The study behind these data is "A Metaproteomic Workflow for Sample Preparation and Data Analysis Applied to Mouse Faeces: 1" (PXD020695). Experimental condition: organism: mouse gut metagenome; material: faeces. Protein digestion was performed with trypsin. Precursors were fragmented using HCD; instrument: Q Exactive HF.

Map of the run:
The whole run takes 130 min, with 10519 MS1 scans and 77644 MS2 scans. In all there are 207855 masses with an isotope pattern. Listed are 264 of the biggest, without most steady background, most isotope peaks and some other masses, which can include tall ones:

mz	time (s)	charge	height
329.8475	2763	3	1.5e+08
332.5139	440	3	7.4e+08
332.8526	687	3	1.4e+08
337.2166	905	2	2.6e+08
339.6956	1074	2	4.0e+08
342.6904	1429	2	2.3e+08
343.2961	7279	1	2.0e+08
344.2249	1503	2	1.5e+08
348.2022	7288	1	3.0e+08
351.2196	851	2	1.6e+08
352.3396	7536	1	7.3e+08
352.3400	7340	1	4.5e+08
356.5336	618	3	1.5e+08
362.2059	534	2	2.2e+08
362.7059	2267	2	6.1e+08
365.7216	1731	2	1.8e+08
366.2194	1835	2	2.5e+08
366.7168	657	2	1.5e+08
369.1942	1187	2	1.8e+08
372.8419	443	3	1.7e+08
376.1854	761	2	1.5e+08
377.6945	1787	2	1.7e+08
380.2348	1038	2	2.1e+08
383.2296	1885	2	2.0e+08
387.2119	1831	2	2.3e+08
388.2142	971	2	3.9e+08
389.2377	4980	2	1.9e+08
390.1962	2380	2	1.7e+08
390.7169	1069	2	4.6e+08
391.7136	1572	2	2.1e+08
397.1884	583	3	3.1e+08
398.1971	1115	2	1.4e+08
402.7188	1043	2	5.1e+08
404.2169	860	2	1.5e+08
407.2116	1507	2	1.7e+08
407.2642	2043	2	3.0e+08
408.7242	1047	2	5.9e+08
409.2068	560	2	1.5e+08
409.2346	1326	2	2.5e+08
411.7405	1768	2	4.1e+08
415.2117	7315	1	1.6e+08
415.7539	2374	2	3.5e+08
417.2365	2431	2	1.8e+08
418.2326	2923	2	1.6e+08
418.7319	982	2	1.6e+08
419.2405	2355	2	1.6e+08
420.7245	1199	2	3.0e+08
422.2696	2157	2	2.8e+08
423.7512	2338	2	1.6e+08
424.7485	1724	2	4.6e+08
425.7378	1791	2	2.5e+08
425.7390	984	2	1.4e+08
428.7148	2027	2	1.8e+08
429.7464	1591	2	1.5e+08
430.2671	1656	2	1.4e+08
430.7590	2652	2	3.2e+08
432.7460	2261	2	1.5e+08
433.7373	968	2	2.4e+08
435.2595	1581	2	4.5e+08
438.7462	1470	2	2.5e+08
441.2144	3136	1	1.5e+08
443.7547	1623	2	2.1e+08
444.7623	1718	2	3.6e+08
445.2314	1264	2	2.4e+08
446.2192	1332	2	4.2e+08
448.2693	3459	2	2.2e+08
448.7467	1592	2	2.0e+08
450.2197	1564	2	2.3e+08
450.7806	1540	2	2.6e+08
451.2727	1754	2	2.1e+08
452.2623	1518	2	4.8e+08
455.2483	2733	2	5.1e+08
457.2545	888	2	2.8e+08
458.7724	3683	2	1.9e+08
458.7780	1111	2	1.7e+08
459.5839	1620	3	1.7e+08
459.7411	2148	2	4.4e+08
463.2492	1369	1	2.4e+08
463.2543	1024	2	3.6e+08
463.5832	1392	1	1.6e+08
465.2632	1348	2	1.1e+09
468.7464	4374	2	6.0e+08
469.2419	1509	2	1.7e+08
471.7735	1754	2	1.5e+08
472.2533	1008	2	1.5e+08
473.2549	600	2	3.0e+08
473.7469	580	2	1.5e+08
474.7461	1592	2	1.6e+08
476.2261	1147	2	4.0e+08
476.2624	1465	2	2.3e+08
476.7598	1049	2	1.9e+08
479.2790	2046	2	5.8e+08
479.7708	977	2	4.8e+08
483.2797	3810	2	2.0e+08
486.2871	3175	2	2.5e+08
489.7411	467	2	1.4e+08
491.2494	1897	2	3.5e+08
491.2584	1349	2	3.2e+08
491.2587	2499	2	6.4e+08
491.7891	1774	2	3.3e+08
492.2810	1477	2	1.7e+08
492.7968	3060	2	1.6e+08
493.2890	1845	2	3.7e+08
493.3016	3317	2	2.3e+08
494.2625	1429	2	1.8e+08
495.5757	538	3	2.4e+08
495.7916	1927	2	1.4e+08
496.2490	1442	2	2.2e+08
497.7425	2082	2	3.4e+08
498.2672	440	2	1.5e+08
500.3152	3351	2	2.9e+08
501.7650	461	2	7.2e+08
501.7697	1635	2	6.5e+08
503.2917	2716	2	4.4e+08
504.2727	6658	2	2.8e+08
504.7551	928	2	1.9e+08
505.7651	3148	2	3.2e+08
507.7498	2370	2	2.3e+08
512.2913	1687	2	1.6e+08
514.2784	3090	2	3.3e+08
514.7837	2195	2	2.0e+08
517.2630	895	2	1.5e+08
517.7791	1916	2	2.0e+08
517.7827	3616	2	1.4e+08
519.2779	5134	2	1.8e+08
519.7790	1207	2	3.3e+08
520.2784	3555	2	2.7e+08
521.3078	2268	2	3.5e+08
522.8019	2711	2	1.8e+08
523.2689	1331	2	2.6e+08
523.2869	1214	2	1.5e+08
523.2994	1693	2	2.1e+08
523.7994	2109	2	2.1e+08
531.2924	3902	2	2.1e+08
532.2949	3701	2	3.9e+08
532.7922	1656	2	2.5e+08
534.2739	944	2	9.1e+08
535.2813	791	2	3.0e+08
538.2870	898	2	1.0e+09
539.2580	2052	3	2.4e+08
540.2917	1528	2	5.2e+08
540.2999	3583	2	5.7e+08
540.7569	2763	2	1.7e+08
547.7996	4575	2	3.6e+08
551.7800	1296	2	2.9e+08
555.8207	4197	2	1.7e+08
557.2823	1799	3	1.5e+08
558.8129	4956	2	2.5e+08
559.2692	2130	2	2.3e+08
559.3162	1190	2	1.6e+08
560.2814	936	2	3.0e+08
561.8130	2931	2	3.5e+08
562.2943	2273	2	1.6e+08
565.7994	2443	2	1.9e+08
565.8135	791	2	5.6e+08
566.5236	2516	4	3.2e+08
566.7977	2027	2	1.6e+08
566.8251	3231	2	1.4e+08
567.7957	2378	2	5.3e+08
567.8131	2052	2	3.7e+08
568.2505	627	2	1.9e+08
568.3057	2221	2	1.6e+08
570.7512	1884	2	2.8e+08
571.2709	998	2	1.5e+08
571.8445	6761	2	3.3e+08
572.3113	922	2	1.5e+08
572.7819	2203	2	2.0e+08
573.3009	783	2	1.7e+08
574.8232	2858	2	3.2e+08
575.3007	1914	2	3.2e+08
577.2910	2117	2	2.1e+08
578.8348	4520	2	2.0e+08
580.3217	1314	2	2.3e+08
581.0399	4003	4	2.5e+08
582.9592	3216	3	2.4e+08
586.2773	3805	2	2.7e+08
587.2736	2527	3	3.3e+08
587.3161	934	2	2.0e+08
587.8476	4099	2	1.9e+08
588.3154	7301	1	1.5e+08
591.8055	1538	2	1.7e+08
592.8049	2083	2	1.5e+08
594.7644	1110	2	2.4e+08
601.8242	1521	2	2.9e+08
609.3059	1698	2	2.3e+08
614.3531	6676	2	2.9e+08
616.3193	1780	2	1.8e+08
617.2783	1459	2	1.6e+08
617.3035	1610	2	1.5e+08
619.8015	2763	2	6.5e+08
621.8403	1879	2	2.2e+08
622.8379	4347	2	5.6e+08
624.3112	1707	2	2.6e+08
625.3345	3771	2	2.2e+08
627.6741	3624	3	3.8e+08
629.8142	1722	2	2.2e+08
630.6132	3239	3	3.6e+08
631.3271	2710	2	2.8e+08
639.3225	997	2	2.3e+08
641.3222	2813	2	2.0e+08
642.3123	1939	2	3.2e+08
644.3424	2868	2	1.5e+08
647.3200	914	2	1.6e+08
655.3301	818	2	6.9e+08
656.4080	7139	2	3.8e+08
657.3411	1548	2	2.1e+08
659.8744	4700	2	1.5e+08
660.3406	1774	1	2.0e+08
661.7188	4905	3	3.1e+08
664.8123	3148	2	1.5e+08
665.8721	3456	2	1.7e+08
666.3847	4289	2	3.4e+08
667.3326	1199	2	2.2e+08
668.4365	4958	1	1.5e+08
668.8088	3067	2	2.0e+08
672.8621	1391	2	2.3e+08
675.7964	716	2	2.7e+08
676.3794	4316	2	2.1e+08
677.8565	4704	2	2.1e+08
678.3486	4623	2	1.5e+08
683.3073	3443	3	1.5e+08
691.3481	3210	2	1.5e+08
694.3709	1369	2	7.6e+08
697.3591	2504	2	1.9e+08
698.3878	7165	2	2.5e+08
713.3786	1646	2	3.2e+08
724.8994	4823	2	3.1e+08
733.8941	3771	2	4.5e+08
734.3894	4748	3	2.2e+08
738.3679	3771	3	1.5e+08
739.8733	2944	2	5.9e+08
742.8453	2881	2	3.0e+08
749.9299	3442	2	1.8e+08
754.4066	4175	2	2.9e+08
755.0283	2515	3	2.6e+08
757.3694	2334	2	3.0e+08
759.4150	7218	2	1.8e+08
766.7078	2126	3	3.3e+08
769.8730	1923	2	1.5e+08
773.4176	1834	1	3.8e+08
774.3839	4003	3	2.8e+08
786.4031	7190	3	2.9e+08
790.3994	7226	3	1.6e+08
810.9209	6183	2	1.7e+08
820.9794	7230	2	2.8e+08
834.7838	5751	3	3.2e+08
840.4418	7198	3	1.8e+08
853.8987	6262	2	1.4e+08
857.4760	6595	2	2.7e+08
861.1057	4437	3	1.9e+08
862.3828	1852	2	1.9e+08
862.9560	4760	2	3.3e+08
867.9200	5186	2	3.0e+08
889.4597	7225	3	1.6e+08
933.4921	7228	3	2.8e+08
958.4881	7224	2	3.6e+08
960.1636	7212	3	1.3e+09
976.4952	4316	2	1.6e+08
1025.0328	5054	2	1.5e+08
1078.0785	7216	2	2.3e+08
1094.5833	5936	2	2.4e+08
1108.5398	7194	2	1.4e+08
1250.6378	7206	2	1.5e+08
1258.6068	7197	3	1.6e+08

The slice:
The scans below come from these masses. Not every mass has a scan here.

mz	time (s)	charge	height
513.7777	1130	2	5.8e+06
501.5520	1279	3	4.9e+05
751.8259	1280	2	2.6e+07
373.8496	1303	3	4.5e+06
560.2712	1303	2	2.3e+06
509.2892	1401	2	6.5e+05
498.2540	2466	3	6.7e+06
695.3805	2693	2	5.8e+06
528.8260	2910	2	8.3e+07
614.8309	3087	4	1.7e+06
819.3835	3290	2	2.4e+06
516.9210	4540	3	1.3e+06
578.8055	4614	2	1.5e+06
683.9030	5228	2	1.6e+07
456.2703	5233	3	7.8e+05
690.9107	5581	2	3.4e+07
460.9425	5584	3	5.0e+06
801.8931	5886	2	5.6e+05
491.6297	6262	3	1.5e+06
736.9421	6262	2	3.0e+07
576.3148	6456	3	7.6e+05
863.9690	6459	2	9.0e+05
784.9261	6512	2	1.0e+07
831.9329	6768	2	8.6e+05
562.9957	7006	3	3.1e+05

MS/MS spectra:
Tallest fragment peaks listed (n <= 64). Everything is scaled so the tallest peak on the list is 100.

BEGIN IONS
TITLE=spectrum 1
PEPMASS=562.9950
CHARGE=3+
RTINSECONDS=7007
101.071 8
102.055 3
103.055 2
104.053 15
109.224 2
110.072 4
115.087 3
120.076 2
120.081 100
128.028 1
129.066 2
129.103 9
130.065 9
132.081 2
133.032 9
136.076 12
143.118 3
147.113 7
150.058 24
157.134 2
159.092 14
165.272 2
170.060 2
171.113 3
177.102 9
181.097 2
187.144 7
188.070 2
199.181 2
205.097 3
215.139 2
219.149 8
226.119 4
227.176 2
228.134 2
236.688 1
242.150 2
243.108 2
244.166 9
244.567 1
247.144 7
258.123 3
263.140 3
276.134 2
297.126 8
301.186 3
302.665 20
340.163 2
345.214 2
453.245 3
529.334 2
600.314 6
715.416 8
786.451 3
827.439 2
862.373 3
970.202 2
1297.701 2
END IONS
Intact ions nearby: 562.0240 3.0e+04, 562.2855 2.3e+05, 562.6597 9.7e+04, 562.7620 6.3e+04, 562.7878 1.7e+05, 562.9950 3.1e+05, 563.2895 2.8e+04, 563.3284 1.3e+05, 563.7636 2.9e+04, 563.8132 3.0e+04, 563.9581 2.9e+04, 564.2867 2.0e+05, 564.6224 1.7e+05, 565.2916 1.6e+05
Fragment assignments:
y1 147.11
y2 244.17
y3 345.21
y5 529.33
y6 715.42
y7 786.45
b2 247.14
y1-H2O 129.10
a2 219.15
internal TI-CO 187.14
internal TI 215.14
internal QP 226.12
internal IQ 242.15
internal AW 258.12
imm Q 101.07
imm F 120.08
imm W 159.09
Candidates, best first:
#1 VFTIQPTLAWAITPK isolated at M+1 - 90%

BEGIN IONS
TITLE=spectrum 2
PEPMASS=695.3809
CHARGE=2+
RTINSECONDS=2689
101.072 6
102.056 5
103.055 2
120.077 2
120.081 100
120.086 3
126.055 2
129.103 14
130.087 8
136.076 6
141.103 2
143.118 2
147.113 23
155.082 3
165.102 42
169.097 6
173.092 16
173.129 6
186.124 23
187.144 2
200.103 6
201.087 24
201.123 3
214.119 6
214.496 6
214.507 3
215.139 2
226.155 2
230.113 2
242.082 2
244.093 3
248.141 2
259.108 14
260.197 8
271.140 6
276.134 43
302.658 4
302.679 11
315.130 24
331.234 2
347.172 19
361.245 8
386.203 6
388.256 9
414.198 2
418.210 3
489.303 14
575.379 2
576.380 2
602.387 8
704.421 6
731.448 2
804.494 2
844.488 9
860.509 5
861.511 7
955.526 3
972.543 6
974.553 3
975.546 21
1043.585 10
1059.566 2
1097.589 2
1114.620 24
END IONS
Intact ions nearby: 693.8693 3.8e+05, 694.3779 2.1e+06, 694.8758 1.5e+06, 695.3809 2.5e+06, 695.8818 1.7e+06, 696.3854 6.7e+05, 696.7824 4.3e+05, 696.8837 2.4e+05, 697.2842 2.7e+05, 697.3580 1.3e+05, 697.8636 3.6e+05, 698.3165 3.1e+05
Fragment assignments:
y1 147.11
y2 260.20
y3 331.23
y4 388.26
y5 489.30
y6 602.39
y8 844.49
y9 972.54
y10 1043.59
y11 1114.62
b2 276.13
b3 347.17
b4 418.21
y1-H2O 129.10
y1-NH3 130.09
y9-NH3 955.53
y11-NH3 1097.59
b2-NH3 259.11
a2 248.14
internal LT-CO 187.14
internal QA 200.10
internal LT 215.14
internal TGA 230.11
internal QAA 271.14
imm Q 101.07
imm F 120.08
Candidates, best first:
#1 FQAAQNQLTGALK - 99%

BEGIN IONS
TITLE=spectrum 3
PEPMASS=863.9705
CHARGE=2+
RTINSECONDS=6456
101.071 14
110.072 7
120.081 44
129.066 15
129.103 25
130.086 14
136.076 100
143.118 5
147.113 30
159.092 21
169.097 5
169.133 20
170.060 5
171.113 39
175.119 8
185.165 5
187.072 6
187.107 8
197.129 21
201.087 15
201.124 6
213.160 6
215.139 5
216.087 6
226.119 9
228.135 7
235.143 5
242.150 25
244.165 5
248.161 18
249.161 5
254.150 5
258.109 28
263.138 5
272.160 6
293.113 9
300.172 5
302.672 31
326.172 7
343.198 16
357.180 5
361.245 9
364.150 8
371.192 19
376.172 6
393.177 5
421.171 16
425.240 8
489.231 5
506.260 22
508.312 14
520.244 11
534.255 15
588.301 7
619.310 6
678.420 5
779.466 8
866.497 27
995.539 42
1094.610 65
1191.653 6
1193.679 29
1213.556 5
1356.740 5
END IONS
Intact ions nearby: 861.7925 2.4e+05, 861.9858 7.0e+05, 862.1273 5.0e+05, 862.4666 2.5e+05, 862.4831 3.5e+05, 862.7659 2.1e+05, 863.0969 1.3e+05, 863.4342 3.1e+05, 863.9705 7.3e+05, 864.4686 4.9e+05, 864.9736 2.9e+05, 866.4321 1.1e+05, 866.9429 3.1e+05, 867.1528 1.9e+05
Fragment assignments:
y1 147.11
y2 248.16
y3 361.25
y4 508.31
y6 678.42
y7 779.47
y8 866.50
y9 995.54
y10 1094.61
y11 1193.68
y12 1356.74
b2 171.11
b3 242.15
b4 371.19
b5 534.26
y1-H2O 129.10
y1-NH3 130.09
y8-NH3++ 425.24
a2 143.12
a4 343.20
a5 506.26
internal GA-CO 101.07
internal GA 129.07
internal LT-H2O 197.13
internal AE 201.09
internal LT 215.14
internal YV-CO 235.14
internal TGL-H2O 254.15
internal GAE 258.11
internal YV 263.14
internal TGL 272.16
internal EY 293.11
internal AEY 364.15
internal GAEY 421.17
imm F 120.08
imm Y 136.08
Candidates, best first:
#1 LGAEYVVESTGLFLTK - 99%

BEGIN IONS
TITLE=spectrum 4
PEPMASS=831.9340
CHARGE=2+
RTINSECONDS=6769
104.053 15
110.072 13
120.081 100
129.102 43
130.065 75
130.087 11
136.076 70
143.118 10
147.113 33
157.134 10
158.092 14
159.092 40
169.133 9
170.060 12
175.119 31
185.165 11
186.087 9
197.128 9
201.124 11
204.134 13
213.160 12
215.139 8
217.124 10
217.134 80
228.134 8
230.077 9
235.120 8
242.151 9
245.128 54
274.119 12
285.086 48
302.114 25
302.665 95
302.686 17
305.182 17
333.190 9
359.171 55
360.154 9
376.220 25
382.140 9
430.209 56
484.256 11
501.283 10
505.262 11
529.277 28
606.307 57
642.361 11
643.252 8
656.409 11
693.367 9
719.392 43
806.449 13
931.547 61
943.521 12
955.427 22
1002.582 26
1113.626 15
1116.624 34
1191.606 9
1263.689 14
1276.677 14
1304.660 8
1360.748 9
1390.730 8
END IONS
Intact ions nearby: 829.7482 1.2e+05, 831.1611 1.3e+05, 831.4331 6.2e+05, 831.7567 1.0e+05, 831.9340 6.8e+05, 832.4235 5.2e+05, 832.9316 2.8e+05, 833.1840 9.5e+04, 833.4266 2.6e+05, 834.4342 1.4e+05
Fragment assignments:
y1 147.11
y2 204.13
y3 305.18
y4 376.22
y5 505.26
y6 606.31
y7 719.39
y9 931.55
y10 1002.58
y11 1116.62
y12 1263.69
y13 1360.75
b2 302.11
y1-H2O 129.10
y1-NH3 130.09
b5-NH3 643.25
a2 274.12
internal PFN 359.17
internal DPF 360.15
internal PFNA 430.21
internal PFNAV 529.28
internal PFNAVI 642.36
imm F 120.08
imm W 159.09
Candidates, best first:
#1 WDPFNAVIITEATGK isolated at M+1 - 99%

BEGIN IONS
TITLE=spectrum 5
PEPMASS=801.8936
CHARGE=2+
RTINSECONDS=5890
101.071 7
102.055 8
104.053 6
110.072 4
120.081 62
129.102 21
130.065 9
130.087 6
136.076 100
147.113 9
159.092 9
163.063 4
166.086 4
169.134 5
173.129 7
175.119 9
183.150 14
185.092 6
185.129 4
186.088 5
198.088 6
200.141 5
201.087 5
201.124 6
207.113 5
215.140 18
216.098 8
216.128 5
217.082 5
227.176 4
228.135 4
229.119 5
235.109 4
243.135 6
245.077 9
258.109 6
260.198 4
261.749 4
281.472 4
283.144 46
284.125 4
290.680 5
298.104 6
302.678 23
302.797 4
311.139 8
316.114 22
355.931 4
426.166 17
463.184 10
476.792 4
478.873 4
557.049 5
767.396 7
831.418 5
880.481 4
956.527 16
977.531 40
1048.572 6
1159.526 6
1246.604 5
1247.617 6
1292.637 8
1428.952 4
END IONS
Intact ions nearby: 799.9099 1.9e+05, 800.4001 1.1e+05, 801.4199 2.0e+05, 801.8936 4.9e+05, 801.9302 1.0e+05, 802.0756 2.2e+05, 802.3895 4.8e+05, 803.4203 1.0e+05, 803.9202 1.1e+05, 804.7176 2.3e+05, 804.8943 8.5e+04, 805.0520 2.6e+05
Fragment assignments:
y1 147.11
y2 260.20
y7 767.40
y8 880.48
y9 977.53
y10 1048.57
y12 1292.64
b2 311.14
b3 426.17
y1-H2O 129.10
y1-NH3 130.09
a2 283.14
internal LS-CO 173.13
internal EA 201.09
internal LS 201.12
internal DE-CO 217.08
internal DE 245.08
internal DEA-H2O 298.10
internal DEA 316.11
internal FDEA 463.18
imm E 102.06
imm F 120.08
imm Y 136.08
Candidates, best first:
#1 YFDEAPLSASDFLK - 95%

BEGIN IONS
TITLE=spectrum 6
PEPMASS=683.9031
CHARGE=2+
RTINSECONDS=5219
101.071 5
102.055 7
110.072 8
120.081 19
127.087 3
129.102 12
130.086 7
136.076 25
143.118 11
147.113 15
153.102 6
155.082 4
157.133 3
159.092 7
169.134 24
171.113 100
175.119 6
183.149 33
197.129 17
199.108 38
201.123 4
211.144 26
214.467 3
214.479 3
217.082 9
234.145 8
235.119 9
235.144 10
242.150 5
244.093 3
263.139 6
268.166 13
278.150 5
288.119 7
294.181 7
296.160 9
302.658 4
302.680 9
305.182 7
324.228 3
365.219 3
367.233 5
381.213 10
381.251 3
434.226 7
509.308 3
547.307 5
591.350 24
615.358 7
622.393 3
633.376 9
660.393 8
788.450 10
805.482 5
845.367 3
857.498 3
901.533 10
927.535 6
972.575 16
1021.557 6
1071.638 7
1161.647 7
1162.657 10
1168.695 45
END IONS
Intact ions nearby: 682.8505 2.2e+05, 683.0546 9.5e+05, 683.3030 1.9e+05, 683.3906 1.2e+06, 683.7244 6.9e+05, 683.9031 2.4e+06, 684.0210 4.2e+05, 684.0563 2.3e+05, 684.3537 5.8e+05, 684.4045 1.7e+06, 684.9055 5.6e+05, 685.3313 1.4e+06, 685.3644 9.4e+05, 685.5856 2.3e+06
Fragment assignments:
y1 147.11
y2 234.15
y3 305.18
y4 434.23
y5 547.31
y6 660.39
y7 788.45
y8 901.53
y9 972.58
y10 1071.64
y11 1168.70
y12++ 633.38
b2 199.11
b3 296.16
y1-H2O 129.10
y1-NH3 130.09
b3-H2O 278.15
a2 171.11
a3 268.17
internal PV-CO 169.13
internal PV 197.13
internal IQ 242.15
internal EAS 288.12
internal PPV 294.18
internal PPVA 365.22
internal PVAI 381.25
internal PVAIQ 509.31
internal PVAIQL 622.39
imm Q 101.07
imm E 102.06
Candidates, best first:
#1 TPPVAIQLLEASK - 99%

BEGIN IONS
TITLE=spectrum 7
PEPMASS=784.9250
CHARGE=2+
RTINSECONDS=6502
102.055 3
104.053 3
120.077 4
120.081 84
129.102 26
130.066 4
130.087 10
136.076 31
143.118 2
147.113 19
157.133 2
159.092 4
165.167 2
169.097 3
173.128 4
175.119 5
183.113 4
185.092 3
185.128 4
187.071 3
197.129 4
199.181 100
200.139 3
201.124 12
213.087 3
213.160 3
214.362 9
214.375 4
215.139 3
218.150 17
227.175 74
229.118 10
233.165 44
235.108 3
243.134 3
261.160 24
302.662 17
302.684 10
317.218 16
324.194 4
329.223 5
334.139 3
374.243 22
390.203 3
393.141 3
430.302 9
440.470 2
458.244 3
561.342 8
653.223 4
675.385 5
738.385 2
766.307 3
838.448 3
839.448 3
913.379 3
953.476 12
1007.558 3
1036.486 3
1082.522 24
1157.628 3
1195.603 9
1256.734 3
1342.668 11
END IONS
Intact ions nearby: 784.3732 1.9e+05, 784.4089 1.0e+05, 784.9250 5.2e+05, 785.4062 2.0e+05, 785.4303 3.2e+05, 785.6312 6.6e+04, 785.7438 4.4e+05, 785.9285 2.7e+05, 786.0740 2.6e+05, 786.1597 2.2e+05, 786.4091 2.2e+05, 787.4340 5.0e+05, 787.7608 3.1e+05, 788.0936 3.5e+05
Fragment assignments:
y1 147.11
y2 218.15
y3 317.22
y4 430.30
y5 561.34
y6 675.39
y7 838.45
y8 953.48
y9 1082.52
y10 1195.60
y11 1342.67
b2 227.18
b3 374.24
y1-H2O 129.10
y1-NH3 130.09
y2-H2O 200.14
y2-NH3 201.12
a2 199.18
internal IV 213.16
internal LE-CO 215.14
internal IF-CO 233.17
internal LE 243.13
internal IF 261.16
internal FLE 390.20
internal DYN 393.14
internal NMIV 458.24
imm E 102.06
imm M 104.05
imm F 120.08
imm Y 136.08
y7 M+1 839.45
Candidates, best first:
#1 IIFLEDYNMIVAK - 99%

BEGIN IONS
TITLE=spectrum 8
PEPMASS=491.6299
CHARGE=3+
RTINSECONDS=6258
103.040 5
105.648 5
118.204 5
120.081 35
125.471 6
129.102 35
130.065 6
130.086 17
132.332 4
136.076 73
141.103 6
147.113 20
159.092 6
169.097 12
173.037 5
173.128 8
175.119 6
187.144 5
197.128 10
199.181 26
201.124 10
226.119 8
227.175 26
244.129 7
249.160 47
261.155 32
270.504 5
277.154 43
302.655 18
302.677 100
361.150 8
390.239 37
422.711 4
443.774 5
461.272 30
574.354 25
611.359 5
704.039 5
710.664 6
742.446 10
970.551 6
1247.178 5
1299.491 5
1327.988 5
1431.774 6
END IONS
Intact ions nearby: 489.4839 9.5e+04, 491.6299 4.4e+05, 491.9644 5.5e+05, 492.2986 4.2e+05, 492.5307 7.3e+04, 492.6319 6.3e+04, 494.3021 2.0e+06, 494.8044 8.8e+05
Fragment assignments:
y1 147.11
y2 261.16
y4 461.27
y5 574.35
y7 742.45
y9 970.55
b2 277.15
b3 390.24
y1-H2O 129.10
y1-NH3 130.09
y2-NH3 244.13
a2 249.16
internal PA-CO 141.10
internal PA 169.10
internal IS-CO 173.13
internal II-CO 199.18
internal IS 201.12
internal II 227.18
imm Y 136.08
Candidates, best first:
#1 YIIILDPAISINK - 99%

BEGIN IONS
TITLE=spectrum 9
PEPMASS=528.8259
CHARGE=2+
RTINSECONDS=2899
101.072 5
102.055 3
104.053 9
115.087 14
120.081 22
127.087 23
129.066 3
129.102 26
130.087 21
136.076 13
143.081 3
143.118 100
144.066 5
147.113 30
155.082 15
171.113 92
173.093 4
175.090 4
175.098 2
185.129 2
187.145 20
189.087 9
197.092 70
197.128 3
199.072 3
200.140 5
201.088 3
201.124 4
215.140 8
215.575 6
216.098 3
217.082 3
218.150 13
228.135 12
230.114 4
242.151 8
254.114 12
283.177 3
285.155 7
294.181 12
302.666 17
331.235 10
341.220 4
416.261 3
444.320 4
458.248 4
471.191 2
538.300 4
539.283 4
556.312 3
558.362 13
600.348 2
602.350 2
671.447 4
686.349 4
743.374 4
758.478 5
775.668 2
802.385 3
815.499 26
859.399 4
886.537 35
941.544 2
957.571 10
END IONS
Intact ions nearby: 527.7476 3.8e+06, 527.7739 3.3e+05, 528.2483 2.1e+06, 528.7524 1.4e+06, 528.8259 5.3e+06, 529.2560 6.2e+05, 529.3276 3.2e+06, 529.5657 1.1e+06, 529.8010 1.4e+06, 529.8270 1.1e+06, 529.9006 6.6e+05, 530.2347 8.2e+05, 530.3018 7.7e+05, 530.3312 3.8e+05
Fragment assignments:
y1 147.11
y2 218.15
y3 331.24
y4 444.32
y5 558.36
y6 671.45
y7 758.48
y8 815.50
y9 886.54
y10 957.57
b2 171.11
b3 242.15
y1-H2O 129.10
y1-NH3 130.09
y2-H2O 200.14
y2-NH3 201.12
a2 143.12
internal AG-CO 101.07
internal AA-CO 115.09
internal AG 129.07
internal AA 143.08
internal LA 185.13
internal AGS 216.10
internal IN 228.14
internal INI 341.22
Candidates, best first:
#1 VAAGSINILAK - 99%

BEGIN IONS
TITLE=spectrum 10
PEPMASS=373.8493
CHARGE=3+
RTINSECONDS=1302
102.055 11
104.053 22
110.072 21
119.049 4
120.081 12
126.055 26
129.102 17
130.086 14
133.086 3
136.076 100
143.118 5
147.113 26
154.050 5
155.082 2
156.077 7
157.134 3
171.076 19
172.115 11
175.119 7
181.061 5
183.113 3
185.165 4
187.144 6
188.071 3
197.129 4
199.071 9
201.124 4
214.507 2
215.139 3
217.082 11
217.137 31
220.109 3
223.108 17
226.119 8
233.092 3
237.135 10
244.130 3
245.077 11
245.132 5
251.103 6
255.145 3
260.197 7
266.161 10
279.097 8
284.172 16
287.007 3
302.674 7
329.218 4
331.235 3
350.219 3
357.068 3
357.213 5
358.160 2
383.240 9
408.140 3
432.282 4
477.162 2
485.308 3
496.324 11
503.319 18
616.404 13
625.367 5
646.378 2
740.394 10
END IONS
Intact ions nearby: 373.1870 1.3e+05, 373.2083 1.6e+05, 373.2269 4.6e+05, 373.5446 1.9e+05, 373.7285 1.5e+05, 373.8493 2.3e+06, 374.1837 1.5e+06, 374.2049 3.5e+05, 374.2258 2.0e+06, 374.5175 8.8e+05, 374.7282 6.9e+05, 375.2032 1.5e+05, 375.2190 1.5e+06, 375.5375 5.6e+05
Fragment assignments:
y1 147.11
y2 284.17
y3 383.24
y4 496.32
y5 625.37
y6 740.39
b2 217.08
y1-H2O 129.10
y1-NH3 130.09
y2-H2O 266.16
b2-H2O 199.07
b4-H2O 477.16
a1 102.06
internal LVH 350.22
internal DEL 358.16
internal YDE 408.14
imm H 110.07
imm Y 136.08
Candidates, best first:
#1 ESYDELVHK - 99%

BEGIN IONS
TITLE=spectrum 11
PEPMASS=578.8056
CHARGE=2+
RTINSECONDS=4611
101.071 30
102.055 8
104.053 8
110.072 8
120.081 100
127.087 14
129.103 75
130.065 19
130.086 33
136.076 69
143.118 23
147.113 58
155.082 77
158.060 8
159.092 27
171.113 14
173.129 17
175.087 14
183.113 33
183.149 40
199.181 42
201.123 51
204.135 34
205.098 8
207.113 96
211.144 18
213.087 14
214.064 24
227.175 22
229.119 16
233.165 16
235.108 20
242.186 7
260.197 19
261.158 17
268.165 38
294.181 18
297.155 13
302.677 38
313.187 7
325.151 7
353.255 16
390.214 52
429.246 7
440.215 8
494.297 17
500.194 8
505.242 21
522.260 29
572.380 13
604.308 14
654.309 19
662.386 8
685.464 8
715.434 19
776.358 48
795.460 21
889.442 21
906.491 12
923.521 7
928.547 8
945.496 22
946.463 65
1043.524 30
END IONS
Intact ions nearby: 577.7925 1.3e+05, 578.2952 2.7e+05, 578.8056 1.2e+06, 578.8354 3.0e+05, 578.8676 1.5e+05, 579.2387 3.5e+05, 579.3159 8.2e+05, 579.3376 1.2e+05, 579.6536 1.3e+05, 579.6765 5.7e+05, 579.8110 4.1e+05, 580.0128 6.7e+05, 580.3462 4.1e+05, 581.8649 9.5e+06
Fragment assignments:
y1 147.11
y2 204.14
y3 390.21
y4 505.24
y5 604.31
y7 776.36
y8 889.44
y9 946.46
y10 1043.52
y10++ 522.26
b2 211.14
b3 268.17
y1-H2O 129.10
y1-NH3 130.09
a2 183.15
internal PGLGD 440.22
imm W 159.09
Candidates, best first:
#1 IPGLGDVDWGK - 99%

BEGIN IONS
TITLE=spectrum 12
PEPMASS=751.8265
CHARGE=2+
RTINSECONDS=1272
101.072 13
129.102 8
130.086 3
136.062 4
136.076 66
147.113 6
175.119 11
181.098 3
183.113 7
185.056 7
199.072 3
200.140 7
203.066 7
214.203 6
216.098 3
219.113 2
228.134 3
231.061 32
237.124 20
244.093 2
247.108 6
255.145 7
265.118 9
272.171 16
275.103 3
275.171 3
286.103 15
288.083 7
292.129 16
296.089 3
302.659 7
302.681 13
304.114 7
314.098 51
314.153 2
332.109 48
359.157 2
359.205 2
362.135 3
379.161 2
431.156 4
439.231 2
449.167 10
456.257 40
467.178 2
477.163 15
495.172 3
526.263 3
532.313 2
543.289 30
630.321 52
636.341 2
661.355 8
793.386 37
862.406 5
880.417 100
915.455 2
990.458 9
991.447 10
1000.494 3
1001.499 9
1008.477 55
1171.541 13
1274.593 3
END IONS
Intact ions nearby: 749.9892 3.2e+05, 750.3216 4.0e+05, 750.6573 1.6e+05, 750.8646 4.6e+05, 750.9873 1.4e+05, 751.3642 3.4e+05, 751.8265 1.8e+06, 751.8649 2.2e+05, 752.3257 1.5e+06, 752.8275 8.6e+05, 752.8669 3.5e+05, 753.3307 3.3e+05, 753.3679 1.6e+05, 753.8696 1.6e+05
Fragment assignments:
y1 175.12
y2 272.17
y3 359.21
y4 456.26
y5 543.29
y6 630.32
y7 793.39
y8 880.42
y9 1008.48
y10 1171.54
b2 231.06
b3 332.11
b4 495.17
y2-NH3 255.15
y4-NH3 439.23
y5-NH3 526.26
y8-H2O 862.41
y9-H2O 990.46
y9-NH3 991.45
b3-H2O 314.10
b4-H2O 477.16
a2 203.07
a3 304.11
a4 467.18
internal QS 216.10
internal TY-CO 237.12
internal TY-H2O 247.11
internal TY 265.12
internal YQ 292.13
internal SSPS 359.16
internal YQS 379.16
imm Q 101.07
imm Y 136.08
Candidates, best first:
#1 DDTYQSYSSPSPR - 99%

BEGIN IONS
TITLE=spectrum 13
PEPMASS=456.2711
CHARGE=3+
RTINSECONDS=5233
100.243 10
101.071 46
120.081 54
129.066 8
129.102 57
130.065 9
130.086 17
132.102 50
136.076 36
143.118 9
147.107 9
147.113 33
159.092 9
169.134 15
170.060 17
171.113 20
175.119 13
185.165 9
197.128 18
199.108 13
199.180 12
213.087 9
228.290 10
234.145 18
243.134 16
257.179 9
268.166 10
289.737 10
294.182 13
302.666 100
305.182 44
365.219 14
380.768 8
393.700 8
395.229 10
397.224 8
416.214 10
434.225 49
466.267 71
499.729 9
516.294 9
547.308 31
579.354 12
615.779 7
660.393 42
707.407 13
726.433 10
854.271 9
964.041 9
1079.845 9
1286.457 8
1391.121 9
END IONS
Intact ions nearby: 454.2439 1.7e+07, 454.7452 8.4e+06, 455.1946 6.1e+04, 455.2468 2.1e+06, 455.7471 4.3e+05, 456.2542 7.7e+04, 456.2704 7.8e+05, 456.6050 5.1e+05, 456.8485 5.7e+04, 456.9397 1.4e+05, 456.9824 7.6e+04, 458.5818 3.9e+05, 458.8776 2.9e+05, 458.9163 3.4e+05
Same neutral mass as scan 6, at another charge and at about the same time. The peaks in common include that scan's b2, y1, y2, y3, y4, y5 and y6.
Fragment assignments:
y1 147.11
y2 234.15
y3 305.18
y4 434.23
y5 547.31
y6 660.39
b2 199.11
b4 395.23
b5 466.27
b6 579.35
b7 707.41
y1-H2O 129.10
y1-NH3 130.09
y4-H2O 416.21
a2 171.11
a3 268.17
internal PPV 294.18
internal PPVA 365.22
imm Q 101.07
Candidates, best first:
#1 TPPVAIQLLEASK - 99%

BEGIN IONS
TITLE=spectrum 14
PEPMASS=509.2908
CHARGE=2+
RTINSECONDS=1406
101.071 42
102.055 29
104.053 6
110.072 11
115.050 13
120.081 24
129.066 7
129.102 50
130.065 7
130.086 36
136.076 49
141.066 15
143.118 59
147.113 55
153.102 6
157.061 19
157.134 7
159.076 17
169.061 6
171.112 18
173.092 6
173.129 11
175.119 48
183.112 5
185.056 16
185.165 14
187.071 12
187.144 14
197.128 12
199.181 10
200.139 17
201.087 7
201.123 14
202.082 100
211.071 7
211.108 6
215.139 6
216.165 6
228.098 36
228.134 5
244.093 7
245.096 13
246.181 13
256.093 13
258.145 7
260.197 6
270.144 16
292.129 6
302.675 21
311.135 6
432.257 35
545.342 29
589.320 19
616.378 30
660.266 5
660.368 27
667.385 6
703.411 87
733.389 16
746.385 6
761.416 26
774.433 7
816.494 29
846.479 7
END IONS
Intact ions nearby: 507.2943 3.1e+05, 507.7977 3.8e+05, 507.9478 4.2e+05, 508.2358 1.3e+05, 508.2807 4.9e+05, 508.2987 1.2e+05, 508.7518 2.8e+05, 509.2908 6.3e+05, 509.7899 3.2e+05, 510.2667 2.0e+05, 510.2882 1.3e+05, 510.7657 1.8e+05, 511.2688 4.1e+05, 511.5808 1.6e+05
Fragment assignments: no ion series assigned
Candidates, best first: unidentified

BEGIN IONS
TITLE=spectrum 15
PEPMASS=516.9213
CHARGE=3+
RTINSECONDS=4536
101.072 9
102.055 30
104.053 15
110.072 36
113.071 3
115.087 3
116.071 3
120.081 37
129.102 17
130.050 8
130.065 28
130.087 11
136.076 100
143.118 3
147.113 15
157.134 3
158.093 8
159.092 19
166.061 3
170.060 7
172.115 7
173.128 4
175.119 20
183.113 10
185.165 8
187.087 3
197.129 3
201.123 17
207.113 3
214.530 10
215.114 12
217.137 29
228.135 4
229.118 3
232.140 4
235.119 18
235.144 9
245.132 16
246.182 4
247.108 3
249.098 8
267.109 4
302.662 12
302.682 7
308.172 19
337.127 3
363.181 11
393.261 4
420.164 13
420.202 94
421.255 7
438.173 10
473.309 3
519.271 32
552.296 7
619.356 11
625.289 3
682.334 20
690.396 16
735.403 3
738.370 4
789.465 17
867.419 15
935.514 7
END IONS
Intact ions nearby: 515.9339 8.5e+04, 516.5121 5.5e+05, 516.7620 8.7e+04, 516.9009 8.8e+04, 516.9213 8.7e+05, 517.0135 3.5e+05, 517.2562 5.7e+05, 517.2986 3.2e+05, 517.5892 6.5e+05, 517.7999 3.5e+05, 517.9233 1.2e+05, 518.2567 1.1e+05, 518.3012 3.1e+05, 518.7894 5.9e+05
Fragment assignments:
y1 175.12
y2 232.14
y3 363.18
y4 420.20
y5 519.27
y6 682.33
b3 308.17
b4 421.26
b5 552.30
b6 738.37
b7 867.42
y1-NH3 158.09
y2-NH3 215.11
a2 143.12
a4 393.26
internal IM-CO 217.14
internal IM 245.13
imm E 102.06
imm M 104.05
imm H 110.07
imm Y 136.08
imm W 159.09
Candidates, best first:
#1 LGHIMWEYVGMGR - 99%

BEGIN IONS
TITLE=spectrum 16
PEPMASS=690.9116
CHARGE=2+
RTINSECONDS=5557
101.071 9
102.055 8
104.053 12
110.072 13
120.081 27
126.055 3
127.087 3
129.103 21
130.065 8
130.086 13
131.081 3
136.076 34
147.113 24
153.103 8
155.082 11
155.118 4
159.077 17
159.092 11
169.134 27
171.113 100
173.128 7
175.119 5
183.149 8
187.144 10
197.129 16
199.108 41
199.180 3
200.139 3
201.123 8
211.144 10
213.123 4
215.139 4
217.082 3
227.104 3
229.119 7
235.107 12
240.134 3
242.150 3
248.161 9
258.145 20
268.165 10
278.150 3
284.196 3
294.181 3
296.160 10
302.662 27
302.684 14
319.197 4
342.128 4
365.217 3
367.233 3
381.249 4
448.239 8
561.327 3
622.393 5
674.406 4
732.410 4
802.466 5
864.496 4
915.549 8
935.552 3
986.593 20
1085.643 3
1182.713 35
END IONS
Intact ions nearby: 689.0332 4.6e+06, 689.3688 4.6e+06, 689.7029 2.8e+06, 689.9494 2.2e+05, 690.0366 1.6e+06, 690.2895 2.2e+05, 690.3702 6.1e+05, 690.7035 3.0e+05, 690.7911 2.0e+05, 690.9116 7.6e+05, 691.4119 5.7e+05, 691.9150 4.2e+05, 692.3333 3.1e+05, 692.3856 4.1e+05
Fragment assignments: no ion series assigned
Candidates, best first: unassigned

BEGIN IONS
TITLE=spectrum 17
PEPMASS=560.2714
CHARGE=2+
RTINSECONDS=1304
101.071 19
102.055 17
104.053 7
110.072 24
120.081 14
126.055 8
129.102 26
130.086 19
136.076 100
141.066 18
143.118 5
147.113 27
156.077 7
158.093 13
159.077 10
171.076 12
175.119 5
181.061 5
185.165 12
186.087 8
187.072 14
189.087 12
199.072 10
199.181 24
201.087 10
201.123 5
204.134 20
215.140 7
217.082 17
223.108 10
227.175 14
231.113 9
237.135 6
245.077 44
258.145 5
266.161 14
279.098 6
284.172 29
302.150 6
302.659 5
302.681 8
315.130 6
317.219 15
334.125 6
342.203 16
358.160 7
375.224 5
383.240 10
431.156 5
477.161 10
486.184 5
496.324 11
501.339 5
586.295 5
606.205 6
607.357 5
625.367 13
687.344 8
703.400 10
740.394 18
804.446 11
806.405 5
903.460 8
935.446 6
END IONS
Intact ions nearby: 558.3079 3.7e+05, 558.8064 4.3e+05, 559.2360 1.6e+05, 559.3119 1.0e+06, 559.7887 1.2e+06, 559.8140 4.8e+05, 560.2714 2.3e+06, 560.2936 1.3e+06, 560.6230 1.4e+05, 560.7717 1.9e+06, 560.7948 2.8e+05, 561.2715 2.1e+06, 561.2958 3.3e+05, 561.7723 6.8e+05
The same neutral mass as scan 10, in a different charge state and at about the same time. The peaks in common include scan 10's b2, y1, y2, y3, y4, y5 and y6.
Fragment assignments:
y1 147.11
y2 284.17
y3 383.24
y4 496.32
y5 625.37
y6 740.39
y7 903.46
b2 217.08
y1-H2O 129.10
y1-NH3 130.09
y2-H2O 266.16
y5-H2O 607.36
b2-H2O 199.07
b4-H2O 477.16
b5-H2O 606.21
a1 102.06
a2 189.09
internal VH 237.14
internal DE 245.08
internal YD 279.10
internal ELV 342.20
internal DEL 358.16
imm H 110.07
imm Y 136.08
Candidates, best first:
#1 ESYDELVHK - 99%

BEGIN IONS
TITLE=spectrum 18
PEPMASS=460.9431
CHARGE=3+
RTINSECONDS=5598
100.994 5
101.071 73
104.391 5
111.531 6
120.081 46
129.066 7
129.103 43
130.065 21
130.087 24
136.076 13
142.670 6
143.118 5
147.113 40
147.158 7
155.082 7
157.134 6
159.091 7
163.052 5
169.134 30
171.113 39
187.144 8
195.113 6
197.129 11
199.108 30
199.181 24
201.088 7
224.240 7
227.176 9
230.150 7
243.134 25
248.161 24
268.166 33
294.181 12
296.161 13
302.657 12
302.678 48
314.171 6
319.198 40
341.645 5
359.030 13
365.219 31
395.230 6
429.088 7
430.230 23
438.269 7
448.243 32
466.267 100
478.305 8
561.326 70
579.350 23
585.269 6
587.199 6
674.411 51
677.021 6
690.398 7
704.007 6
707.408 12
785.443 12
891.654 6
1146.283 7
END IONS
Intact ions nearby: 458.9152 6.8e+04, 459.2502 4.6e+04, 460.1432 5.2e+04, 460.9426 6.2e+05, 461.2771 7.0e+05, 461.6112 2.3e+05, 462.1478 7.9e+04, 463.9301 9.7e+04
Fragment assignments: no ion series assigned
Candidates, best first: no reliable match

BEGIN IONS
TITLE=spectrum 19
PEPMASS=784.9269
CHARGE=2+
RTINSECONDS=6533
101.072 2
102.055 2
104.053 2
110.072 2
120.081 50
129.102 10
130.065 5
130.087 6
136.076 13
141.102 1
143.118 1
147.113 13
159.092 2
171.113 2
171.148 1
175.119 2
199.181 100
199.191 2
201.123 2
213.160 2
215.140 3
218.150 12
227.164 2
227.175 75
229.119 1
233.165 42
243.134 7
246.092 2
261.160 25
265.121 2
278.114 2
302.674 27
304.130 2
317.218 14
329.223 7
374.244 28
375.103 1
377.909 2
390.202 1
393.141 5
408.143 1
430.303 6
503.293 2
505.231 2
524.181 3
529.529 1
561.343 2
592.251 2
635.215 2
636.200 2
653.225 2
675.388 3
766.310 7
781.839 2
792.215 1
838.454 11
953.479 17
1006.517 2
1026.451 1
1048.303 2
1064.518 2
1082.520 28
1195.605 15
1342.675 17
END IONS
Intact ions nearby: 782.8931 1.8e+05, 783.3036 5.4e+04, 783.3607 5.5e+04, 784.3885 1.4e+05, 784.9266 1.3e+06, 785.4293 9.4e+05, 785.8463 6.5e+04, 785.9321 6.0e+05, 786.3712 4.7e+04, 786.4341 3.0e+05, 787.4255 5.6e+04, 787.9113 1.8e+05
The same precursor as scan 7. The peaks in common include scan 7's y4, y5, y6, y7, y8, y9, y10 and y11.
Fragment assignments:
y1 147.11
y2 218.15
y3 317.22
y4 430.30
y5 561.34
y6 675.39
y7 838.45
y8 953.48
y9 1082.52
y10 1195.61
y11 1342.68
b2 227.18
b3 374.24
y1-H2O 129.10
y1-NH3 130.09
y2-NH3 201.12
y9-H2O 1064.52
a2 199.18
internal VA-CO 143.12
internal VA 171.11
internal IV 213.16
internal LE-CO 215.14
internal IF-CO 233.17
internal LE 243.13
internal NM 246.09
internal IF 261.16
internal YN 278.11
internal FLE 390.20
internal DYN 393.14
internal EDY 408.14
internal FLED 505.23
internal DYNM 524.18
imm E 102.06
imm M 104.05
imm F 120.08
imm Y 136.08
Candidates, best first:
#1 IIFLEDYNMIVAK - 99%

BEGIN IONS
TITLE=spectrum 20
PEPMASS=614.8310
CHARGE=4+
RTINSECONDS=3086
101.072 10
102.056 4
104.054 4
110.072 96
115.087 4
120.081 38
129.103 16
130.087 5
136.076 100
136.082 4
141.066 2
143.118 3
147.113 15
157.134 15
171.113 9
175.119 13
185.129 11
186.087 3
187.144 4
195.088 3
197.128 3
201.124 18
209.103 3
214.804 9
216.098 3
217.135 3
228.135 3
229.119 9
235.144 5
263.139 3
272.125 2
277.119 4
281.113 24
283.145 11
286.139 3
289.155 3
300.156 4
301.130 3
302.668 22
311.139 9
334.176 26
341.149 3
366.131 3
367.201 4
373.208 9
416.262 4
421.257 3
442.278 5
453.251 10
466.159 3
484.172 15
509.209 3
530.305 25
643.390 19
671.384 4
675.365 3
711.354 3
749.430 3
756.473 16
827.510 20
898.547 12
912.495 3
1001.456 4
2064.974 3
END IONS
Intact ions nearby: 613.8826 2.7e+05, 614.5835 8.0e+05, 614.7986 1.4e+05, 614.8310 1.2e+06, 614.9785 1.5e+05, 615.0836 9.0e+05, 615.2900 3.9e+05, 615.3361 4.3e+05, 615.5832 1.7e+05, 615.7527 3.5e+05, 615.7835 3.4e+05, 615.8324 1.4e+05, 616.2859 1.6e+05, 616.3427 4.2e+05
Fragment assignments:
y1 175.12
y3 416.26
y4 530.31
y5 643.39
y6 756.47
y7 827.51
y8 898.55
b2 171.11
b4 421.26
b7 749.43
b8 912.50
a2 143.12
internal AL-CO 157.13
internal AL 185.13
internal AN 186.09
internal GH 195.09
internal HA 209.10
internal NT 216.10
internal LN 228.14
internal YH 301.13
imm Q 101.07
imm E 102.06
imm H 110.07
imm Y 136.08
Candidates, best first:
#1 LGIHNTIYHANEGHAALLNLQR isolated at M+1 - 90%
#2 LGIHNTIYHAN[Deamidated]EGHAALLNLQR - 10%

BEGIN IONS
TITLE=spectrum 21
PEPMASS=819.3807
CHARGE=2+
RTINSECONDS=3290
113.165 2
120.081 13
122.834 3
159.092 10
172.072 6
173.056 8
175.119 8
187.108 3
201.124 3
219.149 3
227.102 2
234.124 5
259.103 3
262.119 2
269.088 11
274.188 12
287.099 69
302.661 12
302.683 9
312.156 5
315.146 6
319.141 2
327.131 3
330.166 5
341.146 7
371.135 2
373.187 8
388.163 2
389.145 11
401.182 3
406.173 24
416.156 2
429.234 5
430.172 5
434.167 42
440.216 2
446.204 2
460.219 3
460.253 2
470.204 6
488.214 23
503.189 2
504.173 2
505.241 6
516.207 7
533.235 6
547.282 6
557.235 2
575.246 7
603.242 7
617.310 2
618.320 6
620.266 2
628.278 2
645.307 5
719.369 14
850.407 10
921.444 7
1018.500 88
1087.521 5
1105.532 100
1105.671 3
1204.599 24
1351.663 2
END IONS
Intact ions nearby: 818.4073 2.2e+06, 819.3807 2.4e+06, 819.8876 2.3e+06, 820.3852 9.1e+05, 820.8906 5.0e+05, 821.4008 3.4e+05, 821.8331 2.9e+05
Fragment assignments:
y1 175.12
y2 274.19
y4 460.25
y5 547.28
y6 618.32
y7 719.37
y8 850.41
y9 921.44
y10 1018.50
y11 1105.53
y12 1204.60
y13 1351.66
b2 173.06
b3 287.10
b4 434.17
b5 533.24
b6 620.27
y11-H2O 1087.52
b3-H2O 269.09
b4-H2O 416.16
b5-NH3 516.21
b6-NH3 603.24
a3 259.10
a4 406.17
a5 505.24
internal GN 172.07
internal VS 187.11
internal NF-CO 234.12
internal NF 262.12
internal GNF 319.14
internal PAMT 401.18
imm F 120.08
Candidates, best first:
#1 DGNFVSPAMTASGEVR - 90%

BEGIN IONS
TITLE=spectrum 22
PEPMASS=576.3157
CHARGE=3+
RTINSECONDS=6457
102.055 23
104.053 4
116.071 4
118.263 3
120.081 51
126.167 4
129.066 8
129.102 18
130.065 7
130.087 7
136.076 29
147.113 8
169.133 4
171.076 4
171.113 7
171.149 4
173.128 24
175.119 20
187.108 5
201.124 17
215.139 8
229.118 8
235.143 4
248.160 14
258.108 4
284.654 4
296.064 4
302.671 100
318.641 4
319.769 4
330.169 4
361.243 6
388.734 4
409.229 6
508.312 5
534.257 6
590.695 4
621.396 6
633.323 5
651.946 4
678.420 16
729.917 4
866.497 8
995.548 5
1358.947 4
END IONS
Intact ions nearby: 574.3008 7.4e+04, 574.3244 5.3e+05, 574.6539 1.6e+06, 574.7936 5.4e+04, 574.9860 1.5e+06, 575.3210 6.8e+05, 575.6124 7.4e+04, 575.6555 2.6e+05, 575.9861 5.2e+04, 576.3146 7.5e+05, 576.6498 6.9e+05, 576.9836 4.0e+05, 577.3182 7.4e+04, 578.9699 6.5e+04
Same neutral mass as scan 3, at another charge and at about the same time. The peaks in common include that scan's b5, y1, y2, y3, y4, y6, y8 and y9.
Fragment assignments:
y1 147.11
y2 248.16
y3 361.24
y4 508.31
y5 621.40
y6 678.42
y8 866.50
y9 995.55
b2 171.11
b5 534.26
b6 633.32
y1-H2O 129.10
y1-NH3 130.09
y2-NH3++ 116.07
internal GAE 258.11
imm E 102.06
imm F 120.08
imm Y 136.08
Candidates, best first:
#1 LGAEYVVESTGLFLTK - 99%

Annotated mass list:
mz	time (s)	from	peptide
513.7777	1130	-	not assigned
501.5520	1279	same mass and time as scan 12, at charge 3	DDTYQSYSSPSPR
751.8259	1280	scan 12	DDTYQSYSSPSPR
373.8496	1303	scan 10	ESYDELVHK
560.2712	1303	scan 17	ESYDELVHK
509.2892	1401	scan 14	not assigned
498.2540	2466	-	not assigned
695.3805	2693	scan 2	FQAAQNQLTGALK
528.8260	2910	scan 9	VAAGSINILAK
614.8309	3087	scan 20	LGIHNTIYHANEGHAALLNLQR isolated at M+1
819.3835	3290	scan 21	DGNFVSPAMTASGEVR
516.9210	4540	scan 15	LGHIMWEYVGMGR
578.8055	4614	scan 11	IPGLGDVDWGK
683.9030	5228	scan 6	TPPVAIQLLEASK
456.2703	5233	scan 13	TPPVAIQLLEASK
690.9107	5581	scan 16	not assigned
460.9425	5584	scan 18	not assigned
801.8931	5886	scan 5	YFDEAPLSASDFLK
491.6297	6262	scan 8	YIIILDPAISINK
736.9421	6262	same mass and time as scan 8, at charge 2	YIIILDPAISINK
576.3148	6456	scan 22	LGAEYVVESTGLFLTK
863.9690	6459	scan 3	LGAEYVVESTGLFLTK
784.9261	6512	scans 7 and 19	IIFLEDYNMIVAK
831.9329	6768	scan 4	WDPFNAVIITEATGK isolated at M+1
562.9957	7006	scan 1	VFTIQPTLAWAITPK isolated at M+1